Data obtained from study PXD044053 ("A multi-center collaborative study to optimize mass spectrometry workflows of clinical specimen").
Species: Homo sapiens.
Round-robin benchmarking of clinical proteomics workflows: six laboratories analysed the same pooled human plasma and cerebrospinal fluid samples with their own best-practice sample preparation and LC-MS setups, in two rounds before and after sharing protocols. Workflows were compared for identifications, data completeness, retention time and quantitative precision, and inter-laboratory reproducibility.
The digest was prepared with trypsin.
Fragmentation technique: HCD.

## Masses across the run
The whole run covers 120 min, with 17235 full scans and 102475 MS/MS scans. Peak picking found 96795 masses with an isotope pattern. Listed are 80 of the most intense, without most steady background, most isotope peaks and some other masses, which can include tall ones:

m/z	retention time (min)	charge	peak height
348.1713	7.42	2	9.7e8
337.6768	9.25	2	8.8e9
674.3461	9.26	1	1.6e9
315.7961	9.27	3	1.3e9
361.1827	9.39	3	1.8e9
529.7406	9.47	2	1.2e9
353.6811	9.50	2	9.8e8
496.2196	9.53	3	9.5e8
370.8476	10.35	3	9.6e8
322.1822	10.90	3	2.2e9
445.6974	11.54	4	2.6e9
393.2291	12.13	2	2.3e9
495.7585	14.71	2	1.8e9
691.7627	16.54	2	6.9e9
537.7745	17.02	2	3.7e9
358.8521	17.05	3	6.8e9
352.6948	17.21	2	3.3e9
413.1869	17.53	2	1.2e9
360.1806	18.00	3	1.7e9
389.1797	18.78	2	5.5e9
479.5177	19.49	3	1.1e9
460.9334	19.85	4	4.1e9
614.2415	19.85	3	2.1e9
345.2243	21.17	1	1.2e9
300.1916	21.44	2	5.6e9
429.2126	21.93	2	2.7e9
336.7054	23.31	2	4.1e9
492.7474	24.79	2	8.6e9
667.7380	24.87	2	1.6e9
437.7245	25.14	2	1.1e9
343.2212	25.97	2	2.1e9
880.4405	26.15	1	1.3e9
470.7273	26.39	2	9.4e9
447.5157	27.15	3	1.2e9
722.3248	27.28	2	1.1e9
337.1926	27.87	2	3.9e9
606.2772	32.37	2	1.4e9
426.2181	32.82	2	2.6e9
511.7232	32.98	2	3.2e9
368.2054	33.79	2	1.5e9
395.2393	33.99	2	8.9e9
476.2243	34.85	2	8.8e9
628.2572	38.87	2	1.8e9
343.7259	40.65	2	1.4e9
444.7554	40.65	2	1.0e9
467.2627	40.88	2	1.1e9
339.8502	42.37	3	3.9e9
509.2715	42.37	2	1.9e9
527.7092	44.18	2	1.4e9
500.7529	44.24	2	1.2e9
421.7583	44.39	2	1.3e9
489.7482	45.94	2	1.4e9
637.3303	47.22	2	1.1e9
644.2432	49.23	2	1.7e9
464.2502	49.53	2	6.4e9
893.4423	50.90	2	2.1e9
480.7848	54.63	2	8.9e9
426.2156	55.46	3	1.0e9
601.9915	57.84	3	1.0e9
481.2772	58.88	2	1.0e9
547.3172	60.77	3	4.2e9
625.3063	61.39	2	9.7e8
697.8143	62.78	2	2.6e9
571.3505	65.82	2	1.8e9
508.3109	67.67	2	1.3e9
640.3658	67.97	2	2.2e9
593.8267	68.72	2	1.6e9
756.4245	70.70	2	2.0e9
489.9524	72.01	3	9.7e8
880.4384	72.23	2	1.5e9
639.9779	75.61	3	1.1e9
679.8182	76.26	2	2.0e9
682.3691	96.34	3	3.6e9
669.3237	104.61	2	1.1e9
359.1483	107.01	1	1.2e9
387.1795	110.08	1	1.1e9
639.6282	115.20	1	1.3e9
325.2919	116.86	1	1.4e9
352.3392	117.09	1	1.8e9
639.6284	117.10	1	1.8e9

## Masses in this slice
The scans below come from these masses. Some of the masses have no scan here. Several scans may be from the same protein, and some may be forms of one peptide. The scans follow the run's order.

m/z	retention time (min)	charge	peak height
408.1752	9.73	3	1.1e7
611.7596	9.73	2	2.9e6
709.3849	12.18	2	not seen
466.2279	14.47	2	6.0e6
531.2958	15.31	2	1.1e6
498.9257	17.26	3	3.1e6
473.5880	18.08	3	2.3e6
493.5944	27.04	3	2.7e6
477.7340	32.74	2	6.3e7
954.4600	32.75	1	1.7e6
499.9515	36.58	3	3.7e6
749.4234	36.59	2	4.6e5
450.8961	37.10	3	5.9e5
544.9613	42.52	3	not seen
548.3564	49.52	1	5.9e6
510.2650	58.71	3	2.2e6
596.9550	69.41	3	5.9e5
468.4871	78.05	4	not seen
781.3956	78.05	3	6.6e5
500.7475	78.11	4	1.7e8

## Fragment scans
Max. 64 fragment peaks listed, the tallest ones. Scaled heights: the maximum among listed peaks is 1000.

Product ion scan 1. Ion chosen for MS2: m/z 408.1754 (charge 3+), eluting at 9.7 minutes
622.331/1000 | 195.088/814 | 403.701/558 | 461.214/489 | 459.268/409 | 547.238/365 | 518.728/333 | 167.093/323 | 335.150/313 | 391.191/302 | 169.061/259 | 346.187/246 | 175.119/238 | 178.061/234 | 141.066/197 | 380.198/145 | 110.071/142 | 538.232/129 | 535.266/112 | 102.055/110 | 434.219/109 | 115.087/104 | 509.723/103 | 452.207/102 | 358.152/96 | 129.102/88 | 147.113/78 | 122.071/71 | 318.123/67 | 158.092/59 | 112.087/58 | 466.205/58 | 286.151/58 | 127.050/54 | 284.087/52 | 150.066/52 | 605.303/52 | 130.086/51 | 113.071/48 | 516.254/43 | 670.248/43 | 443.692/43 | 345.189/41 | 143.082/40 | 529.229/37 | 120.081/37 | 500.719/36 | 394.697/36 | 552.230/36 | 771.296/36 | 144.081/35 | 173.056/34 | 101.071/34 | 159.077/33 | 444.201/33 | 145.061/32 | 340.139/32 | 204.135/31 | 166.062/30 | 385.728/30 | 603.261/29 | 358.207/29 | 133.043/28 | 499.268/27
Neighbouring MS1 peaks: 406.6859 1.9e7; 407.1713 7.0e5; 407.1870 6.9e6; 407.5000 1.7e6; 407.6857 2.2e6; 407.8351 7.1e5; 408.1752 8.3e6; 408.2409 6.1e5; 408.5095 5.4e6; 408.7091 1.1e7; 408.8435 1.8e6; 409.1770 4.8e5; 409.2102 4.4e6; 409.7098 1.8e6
Best match: EGDDDRTVC[+57.0215]R (prob. 99%)
From: Clusterin (CLU, P10909)
Assignments: 403.701 -> y6++, 461.214 -> y7++, 547.238 -> y9++, 518.728 -> y8++, 335.150 -> y2+, 169.061 -> b2-H2O+, 346.187 -> y5++, 175.119 -> y1+, 538.232 -> y9-H2O++, 535.266 -> y4+, 102.055 -> a1+, 434.219 -> y3+, 509.723 -> y8-H2O++, 452.207 -> y7-H2O++, 318.123 -> y2-NH3+, 158.092 -> y1-NH3+, 112.087 -> imm R-NH3, 284.087 -> b3-H2O+, 670.248 -> b6-H2O+, 394.697 -> y6-H2O++, 771.296 -> b7-H2O+, 173.056 -> GD internal, 159.077 -> a2+, 145.061 -> GD-CO internal, 133.043 -> imm C(cam)

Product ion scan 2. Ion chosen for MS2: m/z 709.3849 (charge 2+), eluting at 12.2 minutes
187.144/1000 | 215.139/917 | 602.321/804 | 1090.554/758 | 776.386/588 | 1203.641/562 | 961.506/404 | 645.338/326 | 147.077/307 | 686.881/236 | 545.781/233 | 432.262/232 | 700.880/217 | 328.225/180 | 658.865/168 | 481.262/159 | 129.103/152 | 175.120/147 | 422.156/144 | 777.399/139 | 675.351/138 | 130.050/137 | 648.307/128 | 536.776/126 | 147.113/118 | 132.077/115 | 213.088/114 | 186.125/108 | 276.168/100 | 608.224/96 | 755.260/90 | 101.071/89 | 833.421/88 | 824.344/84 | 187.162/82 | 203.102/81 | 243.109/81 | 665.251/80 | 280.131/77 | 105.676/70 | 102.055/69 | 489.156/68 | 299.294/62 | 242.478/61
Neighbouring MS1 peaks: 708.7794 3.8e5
Best match: TLIEK[+57.0215]TNEERK (prob. 75%)
From: Clusterin (CLU, P10909), if the peptide is right
Assignments: 187.144 -> a2+, 215.139 -> b2+, 602.321 -> y9++, 1090.554 -> y8+, 776.386 -> y6+, 1203.641 -> y9+, 961.506 -> y7+, 545.781 -> y8++, 432.262 -> y3+, 700.880 -> prec-NH3++, 328.225 -> b3+, 658.865 -> y10++, 481.262 -> y7++, 129.103 -> y1-H2O+, 675.351 -> y5+, 536.776 -> y8-H2O++, 147.113 -> y1+, 102.055 -> imm E

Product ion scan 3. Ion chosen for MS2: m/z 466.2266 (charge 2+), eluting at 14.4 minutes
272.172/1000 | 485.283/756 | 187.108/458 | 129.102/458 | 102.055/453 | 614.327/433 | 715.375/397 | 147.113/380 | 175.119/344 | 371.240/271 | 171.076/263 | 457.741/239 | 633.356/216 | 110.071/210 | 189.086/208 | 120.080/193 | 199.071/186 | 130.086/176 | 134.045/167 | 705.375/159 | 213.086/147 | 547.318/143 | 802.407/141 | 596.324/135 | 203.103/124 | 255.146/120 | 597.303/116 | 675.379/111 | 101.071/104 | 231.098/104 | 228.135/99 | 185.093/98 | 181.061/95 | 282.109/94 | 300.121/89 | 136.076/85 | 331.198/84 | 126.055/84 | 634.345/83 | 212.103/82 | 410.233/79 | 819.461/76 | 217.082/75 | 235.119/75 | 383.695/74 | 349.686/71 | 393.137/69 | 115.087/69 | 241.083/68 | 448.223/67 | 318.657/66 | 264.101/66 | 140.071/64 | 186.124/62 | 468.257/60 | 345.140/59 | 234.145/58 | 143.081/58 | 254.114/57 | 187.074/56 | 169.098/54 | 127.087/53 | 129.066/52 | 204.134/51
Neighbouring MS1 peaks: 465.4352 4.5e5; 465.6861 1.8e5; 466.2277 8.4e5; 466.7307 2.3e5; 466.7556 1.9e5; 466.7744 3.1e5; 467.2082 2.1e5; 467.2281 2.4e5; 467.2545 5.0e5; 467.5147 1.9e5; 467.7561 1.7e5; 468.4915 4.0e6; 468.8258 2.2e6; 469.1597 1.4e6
Best match: ESTENVPR (prob. 99%)
From: Pro-neuropeptide Y (NPY, P01303)
Assignments: 272.172 -> y2+, 485.283 -> y4+, 102.055 -> a1+, 614.327 -> y5+, 715.375 -> y6+, 175.119 -> y1+, 371.240 -> y3+, 189.086 -> a2+, 199.071 -> b2-H2O+, 213.086 -> TE-H2O internal, 802.407 -> y7+, 203.103 -> TE-CO internal, 255.146 -> y2-NH3+, 597.303 -> y5-NH3+, 231.098 -> TE internal, 300.121 -> b3-H2O+, 217.082 -> b2+, 468.257 -> y4-NH3+, 345.140 -> TEN internal

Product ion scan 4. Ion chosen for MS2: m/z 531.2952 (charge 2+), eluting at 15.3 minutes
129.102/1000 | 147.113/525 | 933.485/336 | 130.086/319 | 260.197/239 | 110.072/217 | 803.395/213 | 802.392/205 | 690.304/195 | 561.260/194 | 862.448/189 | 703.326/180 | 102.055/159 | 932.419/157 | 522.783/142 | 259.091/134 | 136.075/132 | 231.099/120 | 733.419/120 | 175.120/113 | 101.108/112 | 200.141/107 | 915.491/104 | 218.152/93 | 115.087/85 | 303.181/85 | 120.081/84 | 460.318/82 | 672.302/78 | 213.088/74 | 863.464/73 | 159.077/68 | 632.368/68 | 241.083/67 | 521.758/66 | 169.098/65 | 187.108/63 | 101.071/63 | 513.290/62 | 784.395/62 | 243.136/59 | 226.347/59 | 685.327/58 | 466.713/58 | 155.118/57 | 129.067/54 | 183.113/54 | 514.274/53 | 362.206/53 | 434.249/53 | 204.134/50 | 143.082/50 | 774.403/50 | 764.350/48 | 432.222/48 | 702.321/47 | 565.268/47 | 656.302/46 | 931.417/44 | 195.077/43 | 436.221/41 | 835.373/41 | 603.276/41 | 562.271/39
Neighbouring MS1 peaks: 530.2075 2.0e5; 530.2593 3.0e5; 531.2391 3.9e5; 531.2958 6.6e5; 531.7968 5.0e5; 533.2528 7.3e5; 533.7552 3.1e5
Best match: KAETGDTVLK (prob. 99%)
From: Vascular cell adhesion protein 1 (VCAM1, P19320)
Assignments: 129.102 -> y1-H2O+, 147.113 -> y1+, 933.485 -> y9+, 130.086 -> y1-NH3+, 260.197 -> y2+, 803.395 -> b8+ isotope, 802.392 -> b8+, 862.448 -> y8+, 703.326 -> b7+, 102.055 -> imm E, 522.783 -> prec-NH3++, 733.419 -> y7+, 101.108 -> a1+, 200.141 -> b2+, 915.491 -> b9+, 460.318 -> y4+, 632.368 -> y6+, 784.395 -> b8-H2O+, 685.327 -> b7-H2O+, 183.113 -> b2-NH3+, 774.403 -> a8+

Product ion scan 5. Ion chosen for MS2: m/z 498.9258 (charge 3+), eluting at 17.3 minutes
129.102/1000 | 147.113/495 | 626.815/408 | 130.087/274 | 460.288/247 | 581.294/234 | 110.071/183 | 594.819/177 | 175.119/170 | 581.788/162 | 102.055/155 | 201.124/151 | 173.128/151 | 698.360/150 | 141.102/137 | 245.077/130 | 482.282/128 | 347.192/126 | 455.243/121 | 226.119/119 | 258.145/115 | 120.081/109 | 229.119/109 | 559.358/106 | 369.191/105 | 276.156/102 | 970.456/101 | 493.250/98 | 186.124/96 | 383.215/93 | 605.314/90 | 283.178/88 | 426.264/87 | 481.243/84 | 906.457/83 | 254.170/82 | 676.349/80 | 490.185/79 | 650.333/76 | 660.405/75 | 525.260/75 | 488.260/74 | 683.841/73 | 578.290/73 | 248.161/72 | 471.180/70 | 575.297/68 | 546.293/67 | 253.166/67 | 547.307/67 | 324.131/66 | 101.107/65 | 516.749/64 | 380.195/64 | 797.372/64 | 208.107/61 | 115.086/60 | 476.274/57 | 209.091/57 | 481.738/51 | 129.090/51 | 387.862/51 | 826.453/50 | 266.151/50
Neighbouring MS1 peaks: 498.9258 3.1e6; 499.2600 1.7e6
Best match: KNPK[+57.0215]FM[+15.9949]ETVAEK (prob. 90%)
From: Clusterin (CLU, P10909)
Assignments: 129.102 -> y1-H2O+, 147.113 -> y1+, 626.815 -> y10++, 130.087 -> y1-NH3+, 594.819 -> y10-CH4SO++, 102.055 -> imm E, 347.192 -> y3+, 226.119 -> b2-NH3+, 258.145 -> y2-H2O+, 120.081 -> imm F, 276.156 -> y2+, 970.456 -> y8+, 493.250 -> prec-NH3+++, 906.457 -> y8-CH4SO+, 676.349 -> y6+, 525.260 -> b8++, 683.841 -> y11++, 578.290 -> y9++, 546.293 -> y9-CH4SO++, 547.307 -> y5+, 101.107 -> a1+, 516.749 -> b8-NH3++

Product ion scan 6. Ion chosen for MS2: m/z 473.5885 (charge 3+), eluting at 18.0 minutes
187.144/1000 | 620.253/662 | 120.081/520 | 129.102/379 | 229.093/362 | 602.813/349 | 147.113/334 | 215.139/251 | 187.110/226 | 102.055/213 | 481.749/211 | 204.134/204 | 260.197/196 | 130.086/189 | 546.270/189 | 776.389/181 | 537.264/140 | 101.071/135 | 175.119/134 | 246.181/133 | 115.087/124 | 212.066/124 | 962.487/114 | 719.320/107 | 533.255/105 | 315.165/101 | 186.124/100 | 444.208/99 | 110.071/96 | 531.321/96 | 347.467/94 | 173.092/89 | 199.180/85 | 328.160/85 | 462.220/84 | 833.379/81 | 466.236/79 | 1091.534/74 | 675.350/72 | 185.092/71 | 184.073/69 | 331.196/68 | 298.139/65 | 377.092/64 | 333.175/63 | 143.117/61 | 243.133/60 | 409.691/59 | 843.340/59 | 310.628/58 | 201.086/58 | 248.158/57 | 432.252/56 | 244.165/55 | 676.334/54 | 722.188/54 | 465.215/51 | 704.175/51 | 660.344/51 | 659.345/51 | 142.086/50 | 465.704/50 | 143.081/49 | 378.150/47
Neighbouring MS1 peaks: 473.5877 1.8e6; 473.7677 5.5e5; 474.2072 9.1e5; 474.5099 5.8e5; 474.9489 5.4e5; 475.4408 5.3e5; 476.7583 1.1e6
Best match: TLIEK[+58.0055]TNEERK (prob. 75%)
From: Clusterin (CLU, P10909), if the peptide is right
Assignments: 187.144 -> a2+, 129.102 -> y1-H2O+, 602.813 -> y9++, 147.113 -> y1+, 215.139 -> b2+, 102.055 -> imm E, 481.749 -> y7++, 130.086 -> y1-NH3+, 546.270 -> y8++, 776.389 -> y6+, 537.264 -> y8-H2O++, 962.487 -> y7+, 1091.534 -> y8+, 432.252 -> y3+

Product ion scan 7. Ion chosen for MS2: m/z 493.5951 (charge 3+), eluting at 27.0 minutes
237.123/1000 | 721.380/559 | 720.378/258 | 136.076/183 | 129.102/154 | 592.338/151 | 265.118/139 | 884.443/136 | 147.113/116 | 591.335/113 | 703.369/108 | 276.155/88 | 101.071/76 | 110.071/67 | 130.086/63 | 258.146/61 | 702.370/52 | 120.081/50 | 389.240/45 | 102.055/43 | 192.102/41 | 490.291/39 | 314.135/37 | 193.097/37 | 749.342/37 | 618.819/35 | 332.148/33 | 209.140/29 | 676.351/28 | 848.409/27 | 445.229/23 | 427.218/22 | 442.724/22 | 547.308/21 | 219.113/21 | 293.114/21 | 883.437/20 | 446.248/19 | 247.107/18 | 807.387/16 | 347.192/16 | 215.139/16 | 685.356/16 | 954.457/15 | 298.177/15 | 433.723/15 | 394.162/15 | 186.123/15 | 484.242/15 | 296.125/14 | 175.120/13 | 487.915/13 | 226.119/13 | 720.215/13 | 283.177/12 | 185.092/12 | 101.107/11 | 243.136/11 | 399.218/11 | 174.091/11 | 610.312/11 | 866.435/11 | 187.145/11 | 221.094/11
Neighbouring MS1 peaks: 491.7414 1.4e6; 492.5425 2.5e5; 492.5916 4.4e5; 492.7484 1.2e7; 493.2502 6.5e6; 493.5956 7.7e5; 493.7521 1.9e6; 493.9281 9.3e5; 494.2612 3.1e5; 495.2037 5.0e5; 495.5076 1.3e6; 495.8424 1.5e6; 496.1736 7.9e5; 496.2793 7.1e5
Best match: KNPK[+57.0215]FMETVAEK (prob. 40%)
From: Clusterin (CLU, P10909), if the peptide is right
Assignments: 129.102 -> y1-H2O+, 147.113 -> y1+, 276.155 -> y2+, 130.086 -> y1-NH3+, 258.146 -> y2-H2O+, 120.081 -> imm F, 102.055 -> imm E, 618.819 -> y10++, 676.351 -> y6+, 547.308 -> y5+, 807.387 -> y7+, 347.192 -> y3+, 954.457 -> y8+, 487.915 -> prec-NH3+++, 226.119 -> b2-NH3+, 101.107 -> a1+

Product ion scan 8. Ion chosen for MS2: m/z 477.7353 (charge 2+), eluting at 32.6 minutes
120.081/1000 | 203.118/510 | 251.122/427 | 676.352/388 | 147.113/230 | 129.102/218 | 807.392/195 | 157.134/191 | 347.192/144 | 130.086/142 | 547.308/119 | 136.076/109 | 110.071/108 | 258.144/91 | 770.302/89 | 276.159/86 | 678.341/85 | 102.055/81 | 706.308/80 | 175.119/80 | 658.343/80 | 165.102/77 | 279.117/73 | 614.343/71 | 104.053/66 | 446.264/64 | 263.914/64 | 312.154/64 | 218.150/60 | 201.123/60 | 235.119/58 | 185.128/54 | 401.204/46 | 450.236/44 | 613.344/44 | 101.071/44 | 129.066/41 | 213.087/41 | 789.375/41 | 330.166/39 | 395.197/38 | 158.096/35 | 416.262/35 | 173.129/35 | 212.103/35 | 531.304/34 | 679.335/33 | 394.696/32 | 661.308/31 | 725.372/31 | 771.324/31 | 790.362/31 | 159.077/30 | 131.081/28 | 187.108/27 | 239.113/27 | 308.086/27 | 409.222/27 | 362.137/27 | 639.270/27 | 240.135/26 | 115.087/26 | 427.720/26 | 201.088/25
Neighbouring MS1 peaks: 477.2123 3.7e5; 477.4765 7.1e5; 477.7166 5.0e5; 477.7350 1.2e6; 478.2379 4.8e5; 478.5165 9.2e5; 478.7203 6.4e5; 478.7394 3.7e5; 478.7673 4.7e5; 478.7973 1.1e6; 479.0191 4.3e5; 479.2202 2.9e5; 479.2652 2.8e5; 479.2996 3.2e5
Compared with scan 5, this peptide measures about 540.30 Da lighter. Recurring here: scan 5's y1+, y2+, y3+, y5+ and y6+.
Best match: FMETVAEK (prob. 99%)
From: Clusterin (CLU, P10909)
Assignments: 120.081 -> imm F, 251.122 -> a2+, 676.352 -> y6+, 147.113 -> y1+, 129.102 -> y1-H2O+, 807.392 -> y7+, 347.192 -> y3+, 130.086 -> y1-NH3+, 547.308 -> y5+, 258.144 -> y2-H2O+, 276.159 -> y2+, 102.055 -> imm E, 658.343 -> y6-H2O+, 279.117 -> b2+, 104.053 -> imm M, 446.264 -> y4+, 201.123 -> TV internal, 401.204 -> ETVA internal, 789.375 -> y7-H2O+, 330.166 -> y3-NH3+, 395.197 -> y7-H2O++, 173.129 -> TV-CO internal, 661.308 -> b6-H2O+, 790.362 -> y7-NH3+, 362.137 -> MET internal, 201.088 -> AE internal

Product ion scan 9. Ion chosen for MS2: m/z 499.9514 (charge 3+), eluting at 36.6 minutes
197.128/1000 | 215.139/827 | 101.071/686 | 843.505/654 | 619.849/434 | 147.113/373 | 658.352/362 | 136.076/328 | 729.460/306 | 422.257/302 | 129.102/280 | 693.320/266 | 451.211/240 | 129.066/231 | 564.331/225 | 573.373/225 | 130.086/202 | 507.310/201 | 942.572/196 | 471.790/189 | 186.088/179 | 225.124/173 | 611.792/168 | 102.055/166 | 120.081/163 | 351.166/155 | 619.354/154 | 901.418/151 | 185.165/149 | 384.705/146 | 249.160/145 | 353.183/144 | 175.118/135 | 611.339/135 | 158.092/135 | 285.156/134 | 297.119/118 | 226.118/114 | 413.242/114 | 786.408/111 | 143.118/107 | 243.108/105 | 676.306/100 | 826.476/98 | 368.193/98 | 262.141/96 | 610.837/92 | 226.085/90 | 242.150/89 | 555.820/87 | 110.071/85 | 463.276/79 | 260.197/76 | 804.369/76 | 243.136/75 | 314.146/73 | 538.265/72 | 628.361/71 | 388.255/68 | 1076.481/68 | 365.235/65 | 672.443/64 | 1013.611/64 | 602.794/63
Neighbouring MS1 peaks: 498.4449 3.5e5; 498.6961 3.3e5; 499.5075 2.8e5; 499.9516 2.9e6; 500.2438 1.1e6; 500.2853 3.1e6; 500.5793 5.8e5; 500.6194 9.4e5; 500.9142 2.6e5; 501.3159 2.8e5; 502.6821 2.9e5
Best match: EIQNAVNGVK[+57.0215]QIK (prob. 90%)
From: Clusterin (CLU, P10909)
Assignments: 215.139 -> a2+, 101.071 -> imm Q, 843.505 -> y7+, 619.849 -> y11-NH3++, 147.113 -> y1+, 729.460 -> y6+, 422.257 -> y7++, 129.102 -> y1-H2O+, 564.331 -> y10++, 573.373 -> y4+, 130.086 -> y1-NH3+, 507.310 -> y9++, 942.572 -> y8+, 471.790 -> y8++, 186.088 -> NA internal, 225.124 -> b2-H2O+, 102.055 -> a1+, 353.183 -> b3-H2O+, 158.092 -> NA-CO internal, 285.156 -> NAV internal, 243.108 -> QN internal, 826.476 -> y7-NH3+, 242.150 -> IQ internal, 555.820 -> y10-NH3++, 463.276 -> y8-NH3++, 260.197 -> y2+, 243.136 -> b2+, 314.146 -> QNA internal, 538.265 -> b5-H2O+, 628.361 -> y11++, 388.255 -> y3+, 365.235 -> y6++, 672.443 -> y5+, 1013.611 -> y9+

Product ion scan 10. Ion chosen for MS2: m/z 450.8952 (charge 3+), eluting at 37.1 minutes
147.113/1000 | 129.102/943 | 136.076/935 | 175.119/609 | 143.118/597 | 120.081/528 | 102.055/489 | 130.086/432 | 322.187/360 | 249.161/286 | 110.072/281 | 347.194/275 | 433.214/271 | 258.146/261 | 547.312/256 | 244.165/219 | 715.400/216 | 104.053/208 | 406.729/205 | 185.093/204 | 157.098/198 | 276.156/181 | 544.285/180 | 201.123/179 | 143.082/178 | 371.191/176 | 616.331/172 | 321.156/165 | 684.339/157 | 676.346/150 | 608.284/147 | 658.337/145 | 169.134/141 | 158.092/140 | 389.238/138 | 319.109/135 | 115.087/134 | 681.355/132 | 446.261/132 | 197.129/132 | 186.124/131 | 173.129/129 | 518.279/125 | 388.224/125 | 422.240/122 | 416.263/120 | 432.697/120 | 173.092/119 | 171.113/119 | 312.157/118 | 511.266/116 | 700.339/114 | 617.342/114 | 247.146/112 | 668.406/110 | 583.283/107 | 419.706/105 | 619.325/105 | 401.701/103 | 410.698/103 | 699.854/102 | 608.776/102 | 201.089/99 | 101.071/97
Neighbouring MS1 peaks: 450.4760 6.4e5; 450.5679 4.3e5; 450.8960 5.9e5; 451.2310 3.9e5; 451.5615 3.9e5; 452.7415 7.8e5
Against scan 8, the neutral mass is about 396.21 Da heavier. The peaks in common include that scan's y1+, y2+, y3+, y4+, y5+ and y6+.
Best match: NPK[+57.0215]FMETVAEK (prob. 50%) or [+57.0215]-NPKFMETVAEK (prob. 20%)
Positional isomers that this scan does not fully resolve.
From: Clusterin (CLU, P10909), if the peptide is right
Assignments (top candidate): 147.113 -> y1+, 129.102 -> y1-H2O+, 120.081 -> imm F, 102.055 -> imm E, 130.086 -> y1-NH3+, 347.194 -> y3+, 258.146 -> y2-H2O+, 547.312 -> y5+, 104.053 -> imm M, 276.156 -> y2+, 544.285 -> b4+, 676.346 -> y6+, 658.337 -> y6-H2O+, 446.261 -> y4+

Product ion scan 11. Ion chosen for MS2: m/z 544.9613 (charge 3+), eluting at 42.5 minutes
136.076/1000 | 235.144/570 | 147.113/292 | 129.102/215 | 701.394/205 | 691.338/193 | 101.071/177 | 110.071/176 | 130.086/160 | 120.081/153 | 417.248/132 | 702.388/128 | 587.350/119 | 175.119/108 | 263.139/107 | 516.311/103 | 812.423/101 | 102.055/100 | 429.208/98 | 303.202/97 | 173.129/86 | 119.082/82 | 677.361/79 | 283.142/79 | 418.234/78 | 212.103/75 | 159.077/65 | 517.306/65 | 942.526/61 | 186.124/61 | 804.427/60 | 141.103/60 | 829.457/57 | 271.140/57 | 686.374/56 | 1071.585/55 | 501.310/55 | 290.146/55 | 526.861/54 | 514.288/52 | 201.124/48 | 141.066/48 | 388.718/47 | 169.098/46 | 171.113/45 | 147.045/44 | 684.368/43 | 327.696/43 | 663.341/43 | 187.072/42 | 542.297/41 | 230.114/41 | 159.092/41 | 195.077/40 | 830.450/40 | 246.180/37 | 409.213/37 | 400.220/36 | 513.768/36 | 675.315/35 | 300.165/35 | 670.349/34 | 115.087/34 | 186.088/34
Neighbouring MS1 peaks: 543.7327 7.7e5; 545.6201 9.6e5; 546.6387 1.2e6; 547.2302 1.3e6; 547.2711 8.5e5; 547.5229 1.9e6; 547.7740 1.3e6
Best match: YVNK[+57.0215]EIQNAVNGVK (prob. 70%)
From: Clusterin (CLU, P10909), if the peptide is right
Assignments: 136.076 -> imm Y, 235.144 -> a2+, 147.113 -> y1+, 129.102 -> y1-H2O+, 701.394 -> y7+, 691.338 -> b5+, 101.071 -> imm Q, 130.086 -> y1-NH3+, 417.248 -> y4+, 587.350 -> y6+, 263.139 -> b2+, 516.311 -> y5+, 812.423 -> y8-NH3+, 102.055 -> imm E, 429.208 -> NK[+57.0215]E internal, 303.202 -> y3+, 677.361 -> y12-NH3++, 942.526 -> y9+, 804.427 -> b6+, 829.457 -> y8+, 271.140 -> VNG internal, 1071.585 -> y10+, 171.113 -> AV internal, 684.368 -> y7-NH3+, 663.341 -> a5+, 542.297 -> NK[+57.0215]EI internal, 246.180 -> y2+, 400.220 -> y4-NH3+, 300.165 -> NK[+57.0215] internal, 186.088 -> NA internal

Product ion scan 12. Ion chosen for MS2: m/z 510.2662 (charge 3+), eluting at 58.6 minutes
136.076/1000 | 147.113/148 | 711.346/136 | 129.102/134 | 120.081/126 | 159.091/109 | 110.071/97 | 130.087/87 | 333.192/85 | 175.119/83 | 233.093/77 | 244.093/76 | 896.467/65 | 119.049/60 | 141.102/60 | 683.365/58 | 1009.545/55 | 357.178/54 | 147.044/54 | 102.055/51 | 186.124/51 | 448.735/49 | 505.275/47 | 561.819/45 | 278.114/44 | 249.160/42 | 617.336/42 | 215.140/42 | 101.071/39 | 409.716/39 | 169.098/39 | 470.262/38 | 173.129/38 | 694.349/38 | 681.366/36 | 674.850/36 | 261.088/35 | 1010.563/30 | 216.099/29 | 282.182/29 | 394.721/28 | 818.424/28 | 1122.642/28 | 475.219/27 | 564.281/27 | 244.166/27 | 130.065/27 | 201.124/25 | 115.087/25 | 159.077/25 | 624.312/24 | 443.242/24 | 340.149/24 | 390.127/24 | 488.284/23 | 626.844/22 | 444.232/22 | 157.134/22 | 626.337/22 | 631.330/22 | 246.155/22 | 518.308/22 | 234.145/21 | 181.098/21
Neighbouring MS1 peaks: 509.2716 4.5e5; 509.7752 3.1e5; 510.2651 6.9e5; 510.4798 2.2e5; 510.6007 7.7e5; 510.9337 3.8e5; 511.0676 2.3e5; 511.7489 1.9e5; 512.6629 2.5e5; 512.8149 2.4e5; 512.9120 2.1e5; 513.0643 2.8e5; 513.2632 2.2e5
Best match: YNELLK[+57.0215]SYQWK (prob. 90%)
From: Clusterin (CLU, P10909)
Assignments: 136.076 -> imm Y, 147.113 -> y1+, 711.346 -> y5+, 129.102 -> y1-H2O+, 159.091 -> imm W, 130.087 -> y1-NH3+, 333.192 -> y2+, 244.093 -> NE internal, 896.467 -> y6+, 683.365 -> y10++, 1009.545 -> y7+, 357.178 -> NEL internal, 102.055 -> imm E, 448.735 -> y6++, 505.275 -> y7++, 561.819 -> y8++, 278.114 -> b2+, 617.336 -> y9-H2O++, 101.071 -> imm Q, 409.716 -> b6++, 470.262 -> NELL internal, 674.850 -> y10-NH3++, 261.088 -> b2-NH3+, 216.099 -> NE-CO internal, 1122.642 -> y8+, 564.281 -> K[+57.0215]SYQ internal, 624.312 -> y4+, 443.242 -> y3-H2O+, 390.127 -> b3-NH3+, 626.844 -> y9++ isotope, 444.232 -> y3-NH3+, 626.337 -> y9++

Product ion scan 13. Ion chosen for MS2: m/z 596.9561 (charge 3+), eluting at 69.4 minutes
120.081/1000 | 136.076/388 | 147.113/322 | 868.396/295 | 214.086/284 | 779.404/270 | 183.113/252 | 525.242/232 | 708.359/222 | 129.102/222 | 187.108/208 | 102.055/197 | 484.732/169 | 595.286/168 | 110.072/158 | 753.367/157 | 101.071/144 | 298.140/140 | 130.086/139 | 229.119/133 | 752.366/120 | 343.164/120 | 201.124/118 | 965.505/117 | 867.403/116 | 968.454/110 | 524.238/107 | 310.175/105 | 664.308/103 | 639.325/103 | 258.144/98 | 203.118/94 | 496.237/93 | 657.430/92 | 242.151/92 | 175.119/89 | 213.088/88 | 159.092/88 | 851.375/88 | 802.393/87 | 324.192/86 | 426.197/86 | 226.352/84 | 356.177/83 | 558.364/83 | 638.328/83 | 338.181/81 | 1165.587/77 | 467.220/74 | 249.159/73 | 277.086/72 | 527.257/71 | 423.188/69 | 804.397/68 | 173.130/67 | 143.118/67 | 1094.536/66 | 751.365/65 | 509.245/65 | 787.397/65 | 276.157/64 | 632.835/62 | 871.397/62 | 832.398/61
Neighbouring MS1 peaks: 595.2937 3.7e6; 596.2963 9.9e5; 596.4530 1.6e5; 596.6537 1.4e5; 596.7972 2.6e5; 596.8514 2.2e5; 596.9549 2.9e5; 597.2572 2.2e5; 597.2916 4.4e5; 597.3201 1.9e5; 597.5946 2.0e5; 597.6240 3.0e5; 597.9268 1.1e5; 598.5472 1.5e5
Best match: FM[+15.9949]ETVAEK[+58.0055]ALQEYR (prob. 75%)
From: Clusterin (CLU, P10909), if the peptide is right
Assignments: 120.081 -> imm F, 136.076 -> imm Y, 779.404 -> y6+, 708.359 -> y5+, 102.055 -> imm E, 595.286 -> y4+, 101.071 -> imm Q, 298.140 -> y4++, 965.505 -> y7+, 175.119 -> y1+, 338.181 -> y2+, 1165.587 -> y9+, 467.220 -> y3+, 1094.536 -> y8+, 632.835 -> y10++

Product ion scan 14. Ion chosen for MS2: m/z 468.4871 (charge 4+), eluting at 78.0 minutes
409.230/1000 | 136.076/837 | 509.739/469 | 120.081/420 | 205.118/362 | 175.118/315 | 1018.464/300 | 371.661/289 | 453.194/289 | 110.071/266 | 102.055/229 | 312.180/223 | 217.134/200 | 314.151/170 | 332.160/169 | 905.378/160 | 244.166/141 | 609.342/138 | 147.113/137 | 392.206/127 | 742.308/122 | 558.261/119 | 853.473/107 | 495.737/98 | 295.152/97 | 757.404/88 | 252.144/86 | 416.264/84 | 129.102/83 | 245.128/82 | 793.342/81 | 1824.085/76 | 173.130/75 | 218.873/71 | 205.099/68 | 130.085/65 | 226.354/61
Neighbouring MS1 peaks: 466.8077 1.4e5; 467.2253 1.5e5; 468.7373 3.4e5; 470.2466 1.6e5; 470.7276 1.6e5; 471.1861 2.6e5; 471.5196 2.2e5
Best match: PQDTYHYLPFSLPHR (prob. 99%)
From: Clusterin (CLU, P10909)
Assignments: 409.230 -> y3+, 136.076 -> imm Y, 509.739 -> b8++, 120.081 -> imm F, 205.118 -> y3++, 175.118 -> y1+, 1018.464 -> b8+, 371.661 -> b6++, 453.194 -> b7++, 110.071 -> imm H, 312.180 -> y2+, 217.134 -> PF-CO internal, 314.151 -> PFS-H2O internal, 332.160 -> PFS internal, 905.378 -> b7+, 609.342 -> y5+, 392.206 -> y3-NH3+, 742.308 -> b6+, 558.261 -> b9++, 853.473 -> y7+, 295.152 -> y2-NH3+, 245.128 -> PF internal

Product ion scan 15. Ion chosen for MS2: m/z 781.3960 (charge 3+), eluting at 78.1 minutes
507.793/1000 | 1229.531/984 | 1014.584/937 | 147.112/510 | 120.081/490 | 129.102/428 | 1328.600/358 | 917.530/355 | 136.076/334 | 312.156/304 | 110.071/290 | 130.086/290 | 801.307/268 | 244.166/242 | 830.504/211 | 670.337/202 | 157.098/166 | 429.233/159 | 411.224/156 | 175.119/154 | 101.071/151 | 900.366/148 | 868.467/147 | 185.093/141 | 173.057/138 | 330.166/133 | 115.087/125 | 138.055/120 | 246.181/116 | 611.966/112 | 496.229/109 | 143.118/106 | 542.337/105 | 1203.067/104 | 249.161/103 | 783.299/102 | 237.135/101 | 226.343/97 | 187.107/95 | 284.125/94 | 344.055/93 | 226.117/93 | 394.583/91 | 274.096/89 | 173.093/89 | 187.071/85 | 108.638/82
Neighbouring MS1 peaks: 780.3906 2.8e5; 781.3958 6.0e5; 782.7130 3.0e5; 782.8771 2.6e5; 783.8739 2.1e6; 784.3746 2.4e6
Best match: [+27.9949]-VTTVASHTSDSDVPSGVTEVVVK (prob. 40%)
From: Clusterin (CLU, P10909), if the peptide is right
Assignments: 507.793 -> y10++, 1229.531 -> b12+, 1014.584 -> y10+, 147.112 -> y1+, 129.102 -> y1-H2O+, 1328.600 -> b13+, 917.530 -> y9+, 312.156 -> b3-H2O+, 110.071 -> imm H, 130.086 -> y1-NH3+, 830.504 -> y8+, 157.098 -> GV internal, 429.233 -> b4+, 411.224 -> b4-H2O+, 185.093 -> PS internal, 330.166 -> b3+, 246.181 -> y2+

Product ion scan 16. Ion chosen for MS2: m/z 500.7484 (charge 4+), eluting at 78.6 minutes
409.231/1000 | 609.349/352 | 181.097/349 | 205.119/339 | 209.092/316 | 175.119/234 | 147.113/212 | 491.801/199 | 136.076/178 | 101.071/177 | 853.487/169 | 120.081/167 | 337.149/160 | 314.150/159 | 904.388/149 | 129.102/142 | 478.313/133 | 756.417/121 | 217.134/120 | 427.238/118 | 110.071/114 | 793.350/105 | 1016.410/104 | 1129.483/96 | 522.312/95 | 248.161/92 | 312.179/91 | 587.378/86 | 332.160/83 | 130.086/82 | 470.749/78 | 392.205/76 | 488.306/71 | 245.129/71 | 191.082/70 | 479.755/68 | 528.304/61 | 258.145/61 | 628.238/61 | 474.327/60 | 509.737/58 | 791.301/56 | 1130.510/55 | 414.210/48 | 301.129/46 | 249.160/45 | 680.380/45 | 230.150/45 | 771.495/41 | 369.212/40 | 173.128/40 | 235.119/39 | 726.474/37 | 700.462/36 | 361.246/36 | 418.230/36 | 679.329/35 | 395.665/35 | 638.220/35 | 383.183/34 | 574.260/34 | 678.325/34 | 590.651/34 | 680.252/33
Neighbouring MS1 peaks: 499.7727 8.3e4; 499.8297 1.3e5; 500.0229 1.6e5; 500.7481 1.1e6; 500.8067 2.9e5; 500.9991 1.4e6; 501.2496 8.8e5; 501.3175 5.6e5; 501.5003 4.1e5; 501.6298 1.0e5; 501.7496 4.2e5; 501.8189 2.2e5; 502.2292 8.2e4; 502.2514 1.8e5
Against scan 14, the neutral mass is about 129.05 Da heavier. Shared peaks include that scan's y1+, y2+, y3+, y3++ and y5+. Shifted by that mass, divided by the ion's charge: that scan's b8++ to 574.260 (b9++ here).
Best match: EPQDTYHYLPFSLPHR (prob. 90%)
From: Clusterin (CLU, P10909)
Assignments: 409.231 -> y3+, 609.349 -> y5+, 205.119 -> y3++, 209.092 -> b2-H2O+, 175.119 -> y1+, 136.076 -> imm Y, 101.071 -> imm Q, 120.081 -> imm F, 337.149 -> b3-H2O+, 314.150 -> PFS-H2O internal, 756.417 -> y6+, 217.134 -> PF-CO internal, 427.238 -> y7++, 110.071 -> imm H, 1016.410 -> b8-H2O+, 1129.483 -> b9-H2O+, 522.312 -> y4+, 312.179 -> y2+, 332.160 -> PFS internal, 392.205 -> y3-NH3+, 245.129 -> PF internal, 301.129 -> YH internal, 235.119 -> PH internal, 418.230 -> y7-H2O++, 574.260 -> b9++

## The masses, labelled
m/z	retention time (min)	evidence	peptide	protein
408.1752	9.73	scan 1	EGDDDRTVC[+57.0215]R	CLU
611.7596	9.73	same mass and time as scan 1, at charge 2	EGDDDRTVC[+57.0215]R	CLU
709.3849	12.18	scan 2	TLIEK[+57.0215]TNEERK (uncertain)	CLU, if the peptide is right
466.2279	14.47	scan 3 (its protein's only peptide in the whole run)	ESTENVPR	NPY (rests on one peptide)
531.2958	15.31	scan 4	KAETGDTVLK	VCAM1
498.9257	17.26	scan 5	KNPK[+57.0215]FM[+15.9949]ETVAEK	CLU
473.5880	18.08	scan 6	TLIEK[+58.0055]TNEERK (uncertain)	CLU, if the peptide is right
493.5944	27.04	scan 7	KNPK[+57.0215]FMETVAEK (only a guess)	CLU, if the peptide is right
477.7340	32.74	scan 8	FMETVAEK	CLU
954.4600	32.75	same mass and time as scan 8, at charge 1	FMETVAEK	CLU
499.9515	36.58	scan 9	EIQNAVNGVK[+57.0215]QIK	CLU
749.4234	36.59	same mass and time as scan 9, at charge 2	EIQNAVNGVK[+57.0215]QIK	CLU
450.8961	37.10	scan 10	NPK[+57.0215]FMETVAEK (uncertain)	CLU, if the peptide is right
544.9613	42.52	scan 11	YVNK[+57.0215]EIQNAVNGVK (uncertain)	CLU, if the peptide is right
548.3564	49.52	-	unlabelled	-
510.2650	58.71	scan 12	YNELLK[+57.0215]SYQWK	CLU
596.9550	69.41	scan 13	FM[+15.9949]ETVAEK[+58.0055]ALQEYR (uncertain)	CLU, if the peptide is right
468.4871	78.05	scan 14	PQDTYHYLPFSLPHR	CLU
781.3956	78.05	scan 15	[+27.9949]-VTTVASHTSDSDVPSGVTEVVVK (only a guess)	CLU, if the peptide is right
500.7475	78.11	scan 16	EPQDTYHYLPFSLPHR	CLU

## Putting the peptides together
- Scans 1, 5, 8, 9, 12, 14 and 16: 7 peptides of Clusterin (CLU, P10909). These scans cover residues 45-57, 199-214, 277-286, 341-351 and 426-437 of its 449 residues. Scans 2, 6, 7, 10, 11, 13 and 15 may belong here too.